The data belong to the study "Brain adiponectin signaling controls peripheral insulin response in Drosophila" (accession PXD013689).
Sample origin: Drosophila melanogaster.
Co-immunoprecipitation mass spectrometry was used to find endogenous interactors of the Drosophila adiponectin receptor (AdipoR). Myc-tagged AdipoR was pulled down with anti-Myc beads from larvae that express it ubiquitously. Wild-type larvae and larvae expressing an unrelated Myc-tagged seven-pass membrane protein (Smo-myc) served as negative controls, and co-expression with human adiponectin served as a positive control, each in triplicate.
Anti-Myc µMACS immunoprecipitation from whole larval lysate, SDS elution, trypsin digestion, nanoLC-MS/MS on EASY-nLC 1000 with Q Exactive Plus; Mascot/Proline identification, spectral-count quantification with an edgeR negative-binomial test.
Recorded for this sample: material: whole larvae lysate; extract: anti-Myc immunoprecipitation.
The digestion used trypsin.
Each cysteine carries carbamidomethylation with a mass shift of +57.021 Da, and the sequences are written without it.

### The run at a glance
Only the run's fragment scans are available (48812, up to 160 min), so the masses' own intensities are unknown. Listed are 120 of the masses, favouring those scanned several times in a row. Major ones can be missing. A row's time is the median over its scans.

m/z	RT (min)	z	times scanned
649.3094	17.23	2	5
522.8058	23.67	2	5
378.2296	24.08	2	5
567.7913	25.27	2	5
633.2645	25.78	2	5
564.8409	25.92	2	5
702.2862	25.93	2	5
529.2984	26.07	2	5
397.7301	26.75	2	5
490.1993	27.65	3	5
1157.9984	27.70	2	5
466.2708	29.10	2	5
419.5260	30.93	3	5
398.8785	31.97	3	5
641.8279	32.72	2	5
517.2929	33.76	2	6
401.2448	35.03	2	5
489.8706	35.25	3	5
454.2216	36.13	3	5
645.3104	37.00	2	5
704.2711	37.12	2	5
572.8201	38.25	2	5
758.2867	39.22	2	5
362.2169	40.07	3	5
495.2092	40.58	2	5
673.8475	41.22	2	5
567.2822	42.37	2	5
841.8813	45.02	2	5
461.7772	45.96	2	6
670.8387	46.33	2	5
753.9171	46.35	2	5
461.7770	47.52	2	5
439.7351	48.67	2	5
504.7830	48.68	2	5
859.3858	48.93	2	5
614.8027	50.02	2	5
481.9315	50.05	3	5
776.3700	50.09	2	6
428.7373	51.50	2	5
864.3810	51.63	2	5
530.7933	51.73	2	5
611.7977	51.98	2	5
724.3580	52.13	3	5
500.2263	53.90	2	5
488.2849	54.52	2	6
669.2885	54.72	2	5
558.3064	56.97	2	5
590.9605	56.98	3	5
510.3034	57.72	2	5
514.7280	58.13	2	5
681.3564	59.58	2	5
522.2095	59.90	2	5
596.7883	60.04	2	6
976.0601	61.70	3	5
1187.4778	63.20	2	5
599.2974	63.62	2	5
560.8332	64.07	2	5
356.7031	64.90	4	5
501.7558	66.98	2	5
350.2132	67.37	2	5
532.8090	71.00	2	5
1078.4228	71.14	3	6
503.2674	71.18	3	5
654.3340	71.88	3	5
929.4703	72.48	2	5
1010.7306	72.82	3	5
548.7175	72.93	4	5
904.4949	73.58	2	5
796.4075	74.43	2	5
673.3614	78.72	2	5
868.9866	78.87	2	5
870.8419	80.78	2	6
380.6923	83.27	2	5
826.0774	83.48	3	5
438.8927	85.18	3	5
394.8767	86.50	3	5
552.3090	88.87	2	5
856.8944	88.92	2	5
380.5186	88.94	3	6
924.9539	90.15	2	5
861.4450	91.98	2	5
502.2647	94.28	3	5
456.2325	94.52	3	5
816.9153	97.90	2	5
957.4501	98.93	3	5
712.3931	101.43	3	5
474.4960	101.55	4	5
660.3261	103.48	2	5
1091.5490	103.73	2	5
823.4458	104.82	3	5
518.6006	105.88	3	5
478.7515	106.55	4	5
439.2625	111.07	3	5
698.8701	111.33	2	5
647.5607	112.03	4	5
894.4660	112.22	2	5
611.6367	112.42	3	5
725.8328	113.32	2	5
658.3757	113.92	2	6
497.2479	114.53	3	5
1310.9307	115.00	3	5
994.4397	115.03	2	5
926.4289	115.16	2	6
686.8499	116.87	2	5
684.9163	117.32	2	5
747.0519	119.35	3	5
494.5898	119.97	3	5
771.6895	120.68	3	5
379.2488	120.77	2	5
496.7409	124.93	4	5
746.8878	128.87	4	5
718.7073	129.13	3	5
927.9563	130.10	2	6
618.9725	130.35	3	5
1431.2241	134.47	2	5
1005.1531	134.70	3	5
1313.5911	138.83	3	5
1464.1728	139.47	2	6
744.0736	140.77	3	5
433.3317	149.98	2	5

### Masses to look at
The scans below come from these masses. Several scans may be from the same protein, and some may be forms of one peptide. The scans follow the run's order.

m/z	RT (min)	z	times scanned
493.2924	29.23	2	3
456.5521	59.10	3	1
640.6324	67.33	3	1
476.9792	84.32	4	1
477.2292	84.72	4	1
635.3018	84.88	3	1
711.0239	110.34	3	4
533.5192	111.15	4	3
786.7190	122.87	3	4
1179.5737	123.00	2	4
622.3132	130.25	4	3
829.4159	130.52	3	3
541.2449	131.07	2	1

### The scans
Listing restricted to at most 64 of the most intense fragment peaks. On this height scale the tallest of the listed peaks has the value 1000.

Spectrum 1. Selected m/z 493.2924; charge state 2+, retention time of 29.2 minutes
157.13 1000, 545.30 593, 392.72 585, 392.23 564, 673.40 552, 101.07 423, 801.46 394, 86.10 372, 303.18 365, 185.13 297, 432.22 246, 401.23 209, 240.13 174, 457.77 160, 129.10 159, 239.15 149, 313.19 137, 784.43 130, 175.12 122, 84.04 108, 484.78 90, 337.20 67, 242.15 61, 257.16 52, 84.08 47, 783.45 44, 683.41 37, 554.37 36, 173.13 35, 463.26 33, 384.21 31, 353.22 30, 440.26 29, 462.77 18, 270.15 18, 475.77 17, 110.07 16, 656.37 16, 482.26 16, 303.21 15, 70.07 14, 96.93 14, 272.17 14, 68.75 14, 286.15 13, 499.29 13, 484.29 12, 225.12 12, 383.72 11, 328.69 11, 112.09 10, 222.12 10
Shortlist:
1. AIQKLEQR (prob. 0.99)
Peak assignments:
84.04 → E-H2O immonium
84.08 → K-NH3 immonium
86.10 → L/I immonium
101.07 → Q immonium
112.09 → R-NH3 immonium
157.13 → a2
175.12 → y1
185.13 → b2
242.15 → int. IQ
257.16 → int. QK
286.15 → y2-NH3
303.18 → y2
313.19 → b3
328.69 → y5-NH3²⁺
337.20 → y5²⁺
392.23 → y6-H2O²⁺
392.72 → y6-NH3²⁺
401.23 → y6²⁺
432.22 → y3
457.77 → y7²⁺
484.29 → precursor-H2O²⁺
484.78 → precursor-NH3²⁺
499.29 → int. QKLE
545.30 → y4
554.37 → b5
656.37 → y5-NH3
673.40 → y5
683.41 → b6
783.45 → y6-H2O
784.43 → y6-NH3
801.46 → y6

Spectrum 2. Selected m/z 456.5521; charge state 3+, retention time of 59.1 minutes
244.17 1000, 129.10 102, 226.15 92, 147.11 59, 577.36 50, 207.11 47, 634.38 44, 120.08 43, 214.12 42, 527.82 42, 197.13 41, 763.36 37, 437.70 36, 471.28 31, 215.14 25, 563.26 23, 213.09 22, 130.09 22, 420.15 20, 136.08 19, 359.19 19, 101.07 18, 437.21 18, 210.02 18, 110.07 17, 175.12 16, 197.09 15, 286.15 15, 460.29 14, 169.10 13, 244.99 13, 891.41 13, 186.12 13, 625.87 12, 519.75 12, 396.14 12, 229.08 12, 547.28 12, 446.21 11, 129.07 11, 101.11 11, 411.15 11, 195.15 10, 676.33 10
Shortlist:
1. ELSFQSEEDRK (prob. 0.99)
Peak assignments:
101.07 → Q immonium
101.11 → K immonium
120.08 → F immonium
129.10 → y1-H2O
130.09 → y1-NH3
147.11 → y1
215.14 → a2
437.21 → y7-H2O²⁺
437.70 → y7-NH3²⁺
446.21 → y7²⁺
519.75 → y8²⁺
547.28 → y4
563.26 → y9²⁺
676.33 → y5
763.36 → y6
891.41 → y7

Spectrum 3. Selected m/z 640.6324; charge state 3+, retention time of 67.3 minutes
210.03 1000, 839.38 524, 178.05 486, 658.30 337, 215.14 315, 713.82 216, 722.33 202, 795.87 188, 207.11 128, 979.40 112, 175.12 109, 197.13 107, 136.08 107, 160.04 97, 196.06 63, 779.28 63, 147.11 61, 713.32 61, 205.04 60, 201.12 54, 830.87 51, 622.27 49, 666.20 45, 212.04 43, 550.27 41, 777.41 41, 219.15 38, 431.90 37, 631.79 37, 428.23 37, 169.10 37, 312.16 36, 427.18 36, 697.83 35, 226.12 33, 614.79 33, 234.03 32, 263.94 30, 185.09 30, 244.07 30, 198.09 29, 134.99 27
Compared with scan 2, this peptide measures about 552.24 Da heavier. Shifted by that mass, divided by the ion's charge: scan 2's y7²⁺ to 722.33 (y11²⁺ here), y8²⁺ to 795.87 (y12²⁺ here), y9²⁺ to 839.38 (y13²⁺ here).
Shortlist:
1. ELSFQSEEDRKNH(ox)ER (prob. 0.65)
Peak assignments:
175.12 → y1
201.12 → int. LS
215.14 → a2
312.16 → b3-H2O
428.23 → y6²⁺
550.27 → y8²⁺
614.79 → y9²⁺
658.30 → y10²⁺
713.32 → y11-H2O²⁺
713.82 → y11-NH3²⁺
722.33 → y11²⁺
795.87 → y12²⁺
830.87 → y13-NH3²⁺
839.38 → y13²⁺

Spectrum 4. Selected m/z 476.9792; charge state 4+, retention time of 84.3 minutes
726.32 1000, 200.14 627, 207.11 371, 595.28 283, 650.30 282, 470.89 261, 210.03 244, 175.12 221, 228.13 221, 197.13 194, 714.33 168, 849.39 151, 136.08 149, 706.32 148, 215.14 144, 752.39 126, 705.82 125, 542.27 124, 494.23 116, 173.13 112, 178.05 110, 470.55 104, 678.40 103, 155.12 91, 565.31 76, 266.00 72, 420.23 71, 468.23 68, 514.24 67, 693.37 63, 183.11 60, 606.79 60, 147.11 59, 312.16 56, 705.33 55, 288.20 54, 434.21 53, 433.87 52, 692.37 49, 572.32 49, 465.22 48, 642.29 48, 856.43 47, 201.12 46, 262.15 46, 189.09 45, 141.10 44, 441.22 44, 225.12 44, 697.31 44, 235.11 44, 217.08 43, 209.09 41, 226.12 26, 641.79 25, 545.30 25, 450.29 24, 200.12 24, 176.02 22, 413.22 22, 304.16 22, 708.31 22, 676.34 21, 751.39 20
Shortlist:
1. ELSFQSEEDRKNHER isolated at M+1 (prob. 0.99)
Peak assignments:
175.12 → y1
215.14 → a2
225.12 → b2-H2O
304.16 → y2
312.16 → b3-H2O
420.23 → y6²⁺
433.87 → y10³⁺
434.21 → y10³⁺ isotope
441.22 → y3
542.27 → y8²⁺
606.79 → y9²⁺
641.79 → y10-NH3²⁺
642.29 → y10-NH3²⁺ isotope
650.30 → y10²⁺
705.33 → y11-H2O²⁺
705.82 → y11-NH3²⁺
706.32 → y11-NH3²⁺ isotope
714.33 → y11²⁺

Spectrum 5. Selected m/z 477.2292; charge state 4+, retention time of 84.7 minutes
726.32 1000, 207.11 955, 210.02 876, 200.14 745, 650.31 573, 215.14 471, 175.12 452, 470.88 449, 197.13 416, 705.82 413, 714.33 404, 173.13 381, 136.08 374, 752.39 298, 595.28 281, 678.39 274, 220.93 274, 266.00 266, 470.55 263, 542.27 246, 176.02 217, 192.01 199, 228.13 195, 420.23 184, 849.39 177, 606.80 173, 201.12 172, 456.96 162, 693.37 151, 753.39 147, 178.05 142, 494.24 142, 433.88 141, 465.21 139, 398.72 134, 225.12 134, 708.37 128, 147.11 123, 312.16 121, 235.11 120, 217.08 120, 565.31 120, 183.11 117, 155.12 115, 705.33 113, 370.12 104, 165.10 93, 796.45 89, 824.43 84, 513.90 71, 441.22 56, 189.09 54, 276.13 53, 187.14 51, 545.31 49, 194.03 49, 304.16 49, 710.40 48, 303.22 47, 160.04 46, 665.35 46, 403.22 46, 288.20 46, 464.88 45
Shortlist:
1. ELSFQSEEDRKNHER isolated at M+2 (prob. 0.99)
Peak assignments:
175.12 → y1
215.14 → a2
225.12 → b2-H2O
304.16 → y2
312.16 → b3-H2O
420.23 → y6²⁺
433.88 → y10³⁺
441.22 → y3
542.27 → y8²⁺
606.80 → y9²⁺
650.31 → y10²⁺
665.35 → y5-H2O
705.33 → y11-H2O²⁺
705.82 → y11-NH3²⁺
714.33 → y11²⁺

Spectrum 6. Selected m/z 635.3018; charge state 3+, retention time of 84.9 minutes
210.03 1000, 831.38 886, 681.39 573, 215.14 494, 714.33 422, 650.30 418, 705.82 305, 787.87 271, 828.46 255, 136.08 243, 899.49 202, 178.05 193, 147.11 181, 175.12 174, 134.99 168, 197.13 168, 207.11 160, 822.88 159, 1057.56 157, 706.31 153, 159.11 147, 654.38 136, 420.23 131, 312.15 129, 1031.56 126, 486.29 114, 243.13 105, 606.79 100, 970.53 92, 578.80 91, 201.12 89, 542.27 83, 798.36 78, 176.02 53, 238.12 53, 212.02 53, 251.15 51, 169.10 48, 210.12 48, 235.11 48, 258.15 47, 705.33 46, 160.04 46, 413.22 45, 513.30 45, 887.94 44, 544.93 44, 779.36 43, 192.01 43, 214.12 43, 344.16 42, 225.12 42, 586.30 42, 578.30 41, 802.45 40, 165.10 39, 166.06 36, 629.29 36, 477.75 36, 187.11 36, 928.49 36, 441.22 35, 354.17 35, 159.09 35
Against scan 2, this peptide measures about 536.25 Da heavier. Shifted by that mass, divided by the ion's charge: scan 2's y7²⁺ to 714.33 (y11²⁺ here), y8²⁺ to 787.87 (y12²⁺ here), y9²⁺ to 831.38 (y13²⁺ here).
Shortlist:
1. ELSFQSEEDRKNHER (prob. 0.99)
Peak assignments:
175.12 → y1
201.12 → int. LS
207.11 → int. SF-CO
215.14 → a2
225.12 → b2-H2O
235.11 → int. SF
243.13 → b2
312.15 → b3-H2O
420.23 → y6²⁺
441.22 → y3
477.75 → y7²⁺
542.27 → y8²⁺
606.79 → y9²⁺
629.29 → precursor-H2O³⁺
650.30 → y10²⁺
705.33 → y11-H2O²⁺
705.82 → y11-NH3²⁺
714.33 → y11²⁺
779.36 → y12-NH3²⁺
787.87 → y12²⁺
822.88 → y13-NH3²⁺
831.38 → y13²⁺

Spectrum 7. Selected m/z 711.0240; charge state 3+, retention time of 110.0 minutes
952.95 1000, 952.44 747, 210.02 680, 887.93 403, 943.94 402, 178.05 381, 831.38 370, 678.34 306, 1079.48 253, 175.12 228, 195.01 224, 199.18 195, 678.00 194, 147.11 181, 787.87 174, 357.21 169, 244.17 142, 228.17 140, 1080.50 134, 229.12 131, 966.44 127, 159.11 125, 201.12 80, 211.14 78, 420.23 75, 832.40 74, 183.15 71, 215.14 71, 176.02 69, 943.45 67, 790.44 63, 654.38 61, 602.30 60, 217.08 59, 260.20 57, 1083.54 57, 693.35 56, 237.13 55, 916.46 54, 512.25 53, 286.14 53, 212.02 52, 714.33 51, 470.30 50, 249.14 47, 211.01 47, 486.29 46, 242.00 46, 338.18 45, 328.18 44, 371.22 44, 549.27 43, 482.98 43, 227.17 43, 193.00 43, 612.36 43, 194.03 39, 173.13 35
Against scan 6, this peptide measures about 227.17 Da heavier. Shared peaks include that scan's y1, y6²⁺, y11²⁺, y12²⁺ and y13²⁺. Shifted by that mass: scan 6's b2 to 470.30 (b4 here).
Shortlist:
1. VKELSFQSEEDRKNHER (prob. 0.99)
Peak assignments:
175.12 → y1
211.14 → b2-NH3
228.17 → b2
357.21 → b3
420.23 → y6²⁺
470.30 → b4
678.00 → y16³⁺
678.34 → y16³⁺ isotope
714.33 → y11²⁺
787.87 → y12²⁺
831.38 → y13²⁺
887.93 → y14²⁺
943.45 → y15-H2O²⁺
943.94 → y15-NH3²⁺
952.44 → y15²⁺
952.95 → y15²⁺ isotope
1083.54 → y8

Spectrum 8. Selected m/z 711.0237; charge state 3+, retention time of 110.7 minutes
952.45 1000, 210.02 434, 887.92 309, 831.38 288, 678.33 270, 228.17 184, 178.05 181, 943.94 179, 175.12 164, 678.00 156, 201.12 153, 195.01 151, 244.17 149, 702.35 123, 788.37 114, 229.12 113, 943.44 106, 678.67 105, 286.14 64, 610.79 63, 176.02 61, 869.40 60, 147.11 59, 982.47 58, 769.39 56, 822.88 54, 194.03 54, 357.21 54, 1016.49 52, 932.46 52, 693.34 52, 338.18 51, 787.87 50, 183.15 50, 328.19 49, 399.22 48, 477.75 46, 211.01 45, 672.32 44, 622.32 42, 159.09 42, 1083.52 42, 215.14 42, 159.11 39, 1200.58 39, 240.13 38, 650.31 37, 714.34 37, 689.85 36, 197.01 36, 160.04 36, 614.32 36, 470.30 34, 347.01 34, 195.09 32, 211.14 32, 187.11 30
Same precursor as scan 7. The peaks in common include that scan's b4, y1, y11²⁺, y12²⁺, y13²⁺, y14²⁺, y15²⁺ and y16³⁺.
Shortlist:
1. VKELSFQSEEDRKNHER (prob. 0.99)
Peak assignments:
175.12 → y1
201.12 → int. LS
211.14 → b2-NH3
228.17 → b2
357.21 → b3
470.30 → b4
477.75 → y7²⁺
650.31 → y10²⁺
678.00 → y16³⁺
714.34 → y11²⁺
787.87 → y12²⁺
831.38 → y13²⁺
887.92 → y14²⁺
943.44 → y15-H2O²⁺
943.94 → y15-NH3²⁺
952.45 → y15²⁺
1016.49 → y16²⁺

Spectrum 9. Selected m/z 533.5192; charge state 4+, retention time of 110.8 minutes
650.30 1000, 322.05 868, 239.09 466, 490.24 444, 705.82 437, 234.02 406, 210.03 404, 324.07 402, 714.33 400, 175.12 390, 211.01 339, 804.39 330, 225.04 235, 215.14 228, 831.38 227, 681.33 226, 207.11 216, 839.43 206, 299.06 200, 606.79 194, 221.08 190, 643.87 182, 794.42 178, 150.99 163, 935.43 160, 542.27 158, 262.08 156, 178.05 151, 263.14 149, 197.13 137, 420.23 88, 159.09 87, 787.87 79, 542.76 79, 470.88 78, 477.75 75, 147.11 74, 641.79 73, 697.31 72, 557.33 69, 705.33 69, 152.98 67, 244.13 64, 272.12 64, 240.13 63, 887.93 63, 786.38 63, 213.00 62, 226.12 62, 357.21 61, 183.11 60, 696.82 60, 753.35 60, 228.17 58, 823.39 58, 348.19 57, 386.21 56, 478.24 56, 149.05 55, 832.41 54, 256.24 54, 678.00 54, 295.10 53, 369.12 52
The same neutral mass as scan 8, at another charge and at about the same time. The peaks in common include scan 8's y1, y7²⁺, y10²⁺, y11²⁺, y12²⁺, y13²⁺, y14²⁺ and y16³⁺.
Shortlist:
1. VKELSFQSEEDRKNHER (prob. 0.99)
Peak assignments:
175.12 → y1
228.17 → b2
357.21 → b3
420.23 → y6²⁺
477.75 → y7²⁺
542.27 → y8²⁺
557.33 → b5
606.79 → y9²⁺
641.79 → y10-NH3²⁺
650.30 → y10²⁺
678.00 → y16³⁺
705.33 → y11-H2O²⁺
705.82 → y11-NH3²⁺
714.33 → y11²⁺
787.87 → y12²⁺
831.38 → y13²⁺
887.93 → y14²⁺

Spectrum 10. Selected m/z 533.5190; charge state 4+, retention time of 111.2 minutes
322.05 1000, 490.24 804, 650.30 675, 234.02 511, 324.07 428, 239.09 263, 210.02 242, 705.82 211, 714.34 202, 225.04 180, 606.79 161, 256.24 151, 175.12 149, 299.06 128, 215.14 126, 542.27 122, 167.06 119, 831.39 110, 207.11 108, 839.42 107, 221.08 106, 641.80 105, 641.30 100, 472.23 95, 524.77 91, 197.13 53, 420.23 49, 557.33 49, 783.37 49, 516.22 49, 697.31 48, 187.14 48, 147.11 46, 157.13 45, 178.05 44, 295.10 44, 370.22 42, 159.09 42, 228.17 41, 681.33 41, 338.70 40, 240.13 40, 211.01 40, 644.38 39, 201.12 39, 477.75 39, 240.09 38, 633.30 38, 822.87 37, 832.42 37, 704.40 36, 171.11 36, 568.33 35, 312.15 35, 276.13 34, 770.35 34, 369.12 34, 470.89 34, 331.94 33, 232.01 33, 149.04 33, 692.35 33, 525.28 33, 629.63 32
Same precursor as scan 9 and at about the same time. Shared peaks include scan 9's y1, y6²⁺, y7²⁺, y8²⁺, y9²⁺, y10²⁺, y11²⁺ and y13²⁺.
Shortlist:
1. VKELSFQSEEDRKNHER (prob. 0.99)
Peak assignments:
175.12 → y1
228.17 → b2
420.23 → y6²⁺
477.75 → y7²⁺
524.77 → b9²⁺
542.27 → y8²⁺
557.33 → b5
606.79 → y9²⁺
641.30 → y10-H2O²⁺
641.80 → y10-NH3²⁺
650.30 → y10²⁺
704.40 → b6
705.82 → y11-NH3²⁺
714.34 → y11²⁺
822.87 → y13-NH3²⁺
831.39 → y13²⁺

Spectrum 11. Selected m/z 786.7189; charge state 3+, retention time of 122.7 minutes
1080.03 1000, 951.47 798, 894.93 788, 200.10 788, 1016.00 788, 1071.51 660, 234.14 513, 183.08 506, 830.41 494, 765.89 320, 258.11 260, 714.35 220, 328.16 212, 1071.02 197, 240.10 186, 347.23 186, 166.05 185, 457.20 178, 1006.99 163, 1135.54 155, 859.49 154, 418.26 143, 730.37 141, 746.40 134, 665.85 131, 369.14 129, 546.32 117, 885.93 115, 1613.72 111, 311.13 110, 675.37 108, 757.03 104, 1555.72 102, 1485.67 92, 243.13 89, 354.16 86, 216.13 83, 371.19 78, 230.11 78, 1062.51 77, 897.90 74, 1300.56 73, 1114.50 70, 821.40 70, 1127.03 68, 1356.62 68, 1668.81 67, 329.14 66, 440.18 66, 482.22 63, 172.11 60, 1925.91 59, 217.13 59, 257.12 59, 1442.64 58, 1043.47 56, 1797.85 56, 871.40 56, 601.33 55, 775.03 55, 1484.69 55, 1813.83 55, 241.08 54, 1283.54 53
Shortlist:
1. AQQELEEAEERADLAEQAISK (prob. 0.99)
Peak assignments:
172.11 → a2
183.08 → b2-NH3
200.10 → b2
216.13 → y2-H2O
230.11 → int. QE-CO
234.14 → y2
240.10 → int. QE-H2O
243.13 → int. EL
257.12 → int. QQ
258.11 → int. QE
311.13 → b3-NH3
328.16 → b3
347.23 → y3
371.19 → int. QEL
418.26 → y4
440.18 → b4-NH3
457.20 → b4
546.32 → y5
601.33 → y11²⁺
665.85 → y12²⁺
675.37 → y6
730.37 → y13²⁺
746.40 → y7
765.89 → y14²⁺
821.40 → y15-H2O²⁺
830.41 → y15²⁺
859.49 → y8
885.93 → y16-H2O²⁺
894.93 → y16²⁺
897.90 → b16-H2O²⁺
951.47 → y17²⁺
1006.99 → y18-H2O²⁺
1016.00 → y18²⁺
1071.02 → y19-H2O²⁺
1071.51 → y19-NH3²⁺
1080.03 → y19²⁺
1135.54 → y20-NH3²⁺

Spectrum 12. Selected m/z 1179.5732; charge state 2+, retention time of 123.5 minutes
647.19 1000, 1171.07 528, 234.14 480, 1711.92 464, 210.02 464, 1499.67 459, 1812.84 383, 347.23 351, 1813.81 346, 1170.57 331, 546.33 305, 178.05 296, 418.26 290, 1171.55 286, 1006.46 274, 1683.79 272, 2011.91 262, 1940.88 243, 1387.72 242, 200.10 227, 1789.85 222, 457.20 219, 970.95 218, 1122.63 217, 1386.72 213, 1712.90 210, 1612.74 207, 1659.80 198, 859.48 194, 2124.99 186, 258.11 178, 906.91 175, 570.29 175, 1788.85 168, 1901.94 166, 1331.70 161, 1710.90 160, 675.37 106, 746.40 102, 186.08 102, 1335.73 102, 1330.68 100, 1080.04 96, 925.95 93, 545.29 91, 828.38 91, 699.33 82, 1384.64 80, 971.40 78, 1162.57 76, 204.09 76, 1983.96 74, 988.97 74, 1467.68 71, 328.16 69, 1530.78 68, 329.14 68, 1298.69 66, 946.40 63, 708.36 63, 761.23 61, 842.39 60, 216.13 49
Same neutral mass as scan 11, in a different charge state. The peaks in common include scan 11's y2, y3, y4, y5, y6, y7, y8 and y19²⁺.
Shortlist:
1. AQQELEEAEERADLAEQAISK (prob. 0.99)
Peak assignments:
200.10 → b2
216.13 → y2-H2O
234.14 → y2
258.11 → int. QE
328.16 → b3
329.14 → int. AEQ
347.23 → y3
418.26 → y4
457.20 → b4
546.33 → y5
570.29 → b5
675.37 → y6
699.33 → b6
746.40 → y7
828.38 → b7
842.39 → b15²⁺
859.48 → y8
906.91 → b16²⁺
970.95 → b17²⁺
1006.46 → b18²⁺
1080.04 → y19²⁺
1170.57 → precursor-H2O²⁺
1171.07 → precursor-NH3²⁺
1330.68 → y12
1331.70 → y12 isotope
1384.64 → b12
1499.67 → b13
1530.78 → y14
1612.74 → b14
1659.80 → y15
1683.79 → b15
1788.85 → y16
1789.85 → y16 isotope
1812.84 → b16
1901.94 → y17
1940.88 → b17
2011.91 → b18
2124.99 → b19

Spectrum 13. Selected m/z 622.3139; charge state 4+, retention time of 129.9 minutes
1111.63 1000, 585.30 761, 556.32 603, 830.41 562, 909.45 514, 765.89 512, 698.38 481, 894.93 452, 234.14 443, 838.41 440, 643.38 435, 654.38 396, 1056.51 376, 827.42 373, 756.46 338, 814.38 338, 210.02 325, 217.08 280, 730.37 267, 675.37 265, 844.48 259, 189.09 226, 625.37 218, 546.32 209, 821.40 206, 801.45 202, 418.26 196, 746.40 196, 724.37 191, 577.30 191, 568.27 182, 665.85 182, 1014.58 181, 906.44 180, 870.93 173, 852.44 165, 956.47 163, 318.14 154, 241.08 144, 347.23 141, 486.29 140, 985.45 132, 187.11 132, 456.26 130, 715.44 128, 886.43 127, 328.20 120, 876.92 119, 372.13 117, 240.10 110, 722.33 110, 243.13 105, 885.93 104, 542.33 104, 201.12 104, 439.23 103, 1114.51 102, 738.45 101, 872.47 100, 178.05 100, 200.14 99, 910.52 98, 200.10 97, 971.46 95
Against scan 11, the neutral mass is about 128.09 Da heavier. Shared peaks include scan 11's y5, y6, y7, y12²⁺, y13²⁺, y14²⁺, y15²⁺ and y16²⁺. Shifted by that mass: scan 11's b2 to 328.20 (b3 here), b3 to 456.26 (b4 here), b4 to 585.30 (b5 here).
Shortlist:
1. KAQQELEEAEERADLAEQAISK (prob. 0.99)
Peak assignments:
200.10 → int. AQ
200.14 → b2
201.12 → y4-NH3²⁺
234.14 → y2
243.13 → int. EL
328.20 → b3
347.23 → y3
418.26 → y4
439.23 → b4-NH3
456.26 → b4
546.32 → y5
568.27 → b5-NH3
585.30 → b5
665.85 → y12²⁺
675.37 → y6
698.38 → b6
730.37 → y13²⁺
746.40 → y7
765.89 → y14²⁺
814.38 → b14²⁺
821.40 → y15-H2O²⁺
827.42 → b7
830.41 → y15²⁺
870.93 → b15²⁺
885.93 → y16-H2O²⁺
886.43 → y16-NH3²⁺
894.93 → y16²⁺
906.44 → b16²⁺
956.47 → b8

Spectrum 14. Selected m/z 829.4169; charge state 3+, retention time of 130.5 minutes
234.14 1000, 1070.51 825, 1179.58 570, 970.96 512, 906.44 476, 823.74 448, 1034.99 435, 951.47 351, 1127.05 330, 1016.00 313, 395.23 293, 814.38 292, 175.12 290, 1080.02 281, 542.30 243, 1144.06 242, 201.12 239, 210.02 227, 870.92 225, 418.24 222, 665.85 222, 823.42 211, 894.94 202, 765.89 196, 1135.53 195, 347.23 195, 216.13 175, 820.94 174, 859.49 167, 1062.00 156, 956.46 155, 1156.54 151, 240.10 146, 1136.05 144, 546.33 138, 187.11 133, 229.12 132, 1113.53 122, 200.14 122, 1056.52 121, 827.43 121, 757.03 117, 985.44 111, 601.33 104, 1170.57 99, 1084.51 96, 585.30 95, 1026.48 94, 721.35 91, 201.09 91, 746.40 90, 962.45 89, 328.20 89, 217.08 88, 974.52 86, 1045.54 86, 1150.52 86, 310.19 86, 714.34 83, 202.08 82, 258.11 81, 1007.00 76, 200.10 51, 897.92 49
Same neutral mass as scan 13, at another charge. Recurring here: that scan's b16²⁺, y2, y3, y5, y7, y12²⁺, y14²⁺ and y16²⁺.
Shortlist:
1. KAQQELEEAEERADLAEQAISK (prob. 0.99)
Peak assignments:
200.10 → int. AQ
200.14 → b2
201.09 → int. EA
201.12 → y4-NH3²⁺
216.13 → y2-H2O
229.12 → int. DL
234.14 → y2
240.10 → int. QE-H2O
258.11 → int. QE
310.19 → b3-H2O
328.20 → b3
347.23 → y3
546.33 → y5
585.30 → b5
601.33 → y11²⁺
665.85 → y12²⁺
721.35 → b12²⁺
746.40 → y7
765.89 → y14²⁺
814.38 → b14²⁺
823.42 → precursor-H2O³⁺
823.74 → precursor-NH3³⁺
827.43 → b7
859.49 → y8
870.92 → b15²⁺
894.94 → y16²⁺
897.92 → b16-NH3²⁺
906.44 → b16²⁺
951.47 → y17²⁺
956.46 → b8
962.45 → b17-NH3²⁺
970.96 → b17²⁺
974.52 → y9
1007.00 → y18-H2O²⁺
1016.00 → y18²⁺
1026.48 → b18-NH3²⁺
1034.99 → b18²⁺
1045.54 → y10
1062.00 → b19-NH3²⁺
1070.51 → b19²⁺
1080.02 → y19²⁺
1127.05 → b20²⁺
1135.53 → y20-NH3²⁺
1144.06 → y20²⁺
1156.54 → b10
1170.57 → b21²⁺
1179.58 → y21²⁺

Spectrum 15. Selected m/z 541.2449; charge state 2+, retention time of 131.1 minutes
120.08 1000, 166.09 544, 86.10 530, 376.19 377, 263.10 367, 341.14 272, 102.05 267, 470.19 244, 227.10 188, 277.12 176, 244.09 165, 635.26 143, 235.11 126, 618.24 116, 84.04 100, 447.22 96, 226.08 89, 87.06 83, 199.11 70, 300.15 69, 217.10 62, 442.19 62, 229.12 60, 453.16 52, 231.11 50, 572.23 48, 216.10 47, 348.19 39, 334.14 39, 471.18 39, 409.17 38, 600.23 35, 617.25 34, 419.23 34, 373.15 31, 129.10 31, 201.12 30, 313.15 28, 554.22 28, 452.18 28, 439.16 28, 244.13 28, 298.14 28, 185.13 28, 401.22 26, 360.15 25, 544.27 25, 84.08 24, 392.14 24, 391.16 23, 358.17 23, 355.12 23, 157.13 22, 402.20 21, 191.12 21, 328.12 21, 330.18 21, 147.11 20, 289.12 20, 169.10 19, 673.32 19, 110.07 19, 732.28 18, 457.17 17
Shortlist:
1. FDLAPENEF (prob. 0.99)
Peak assignments:
84.04 → E-H2O immonium
86.10 → L/I immonium
87.06 → N immonium
102.05 → E immonium
120.08 → F immonium
157.13 → int. LA-CO
166.09 → y1
169.10 → int. AP
185.13 → int. LA
199.11 → int. PE-CO
201.12 → int. DL-CO
216.10 → int. EN-CO
226.08 → int. EN-H2O
227.10 → int. PE
229.12 → int. DL
235.11 → a2
244.09 → int. EN
263.10 → b2
277.12 → y2-H2O
298.14 → int. APE
300.15 → int. DLA
341.14 → int. PEN
348.19 → a3
358.17 → b3-H2O
376.19 → b3
391.16 → y3-H2O
392.14 → y3-NH3
409.17 → y3
419.23 → a4
447.22 → b4
470.19 → int. PENE
544.27 → b5
617.25 → y5-H2O
618.24 → y5-NH3
635.26 → y5
673.32 → b6

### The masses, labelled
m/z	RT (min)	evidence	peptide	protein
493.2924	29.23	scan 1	AIQKLEQR	Mhc
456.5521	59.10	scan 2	ELSFQSEEDRK	Mhc
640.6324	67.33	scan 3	ELSFQSEEDRKNH(ox)ER (uncertain)	Mhc, if the peptide is right
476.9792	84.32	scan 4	ELSFQSEEDRKNHER isolated at M+1	Mhc
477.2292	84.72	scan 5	ELSFQSEEDRKNHER isolated at M+2	Mhc
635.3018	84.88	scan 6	ELSFQSEEDRKNHER	Mhc
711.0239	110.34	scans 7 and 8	VKELSFQSEEDRKNHER	Mhc
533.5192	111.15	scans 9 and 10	VKELSFQSEEDRKNHER	Mhc
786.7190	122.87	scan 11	AQQELEEAEERADLAEQAISK	Mhc
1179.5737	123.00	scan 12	AQQELEEAEERADLAEQAISK	Mhc
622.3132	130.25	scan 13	KAQQELEEAEERADLAEQAISK	Mhc
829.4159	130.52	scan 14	KAQQELEEAEERADLAEQAISK	Mhc
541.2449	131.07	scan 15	FDLAPENEF	Mhc

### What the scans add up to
- Scans 1, 2, 4, 5, 6, 7, 8, 9, 10, 11, 12, 13, 14 and 15: 7 peptides of Myosin heavy chain, muscle (Mhc, P05661). These scans cover residues 1810-1817, 1846-1862, 1897-1918 and 1954-1962 of its 1962 residues. Scan 3 may belong here too.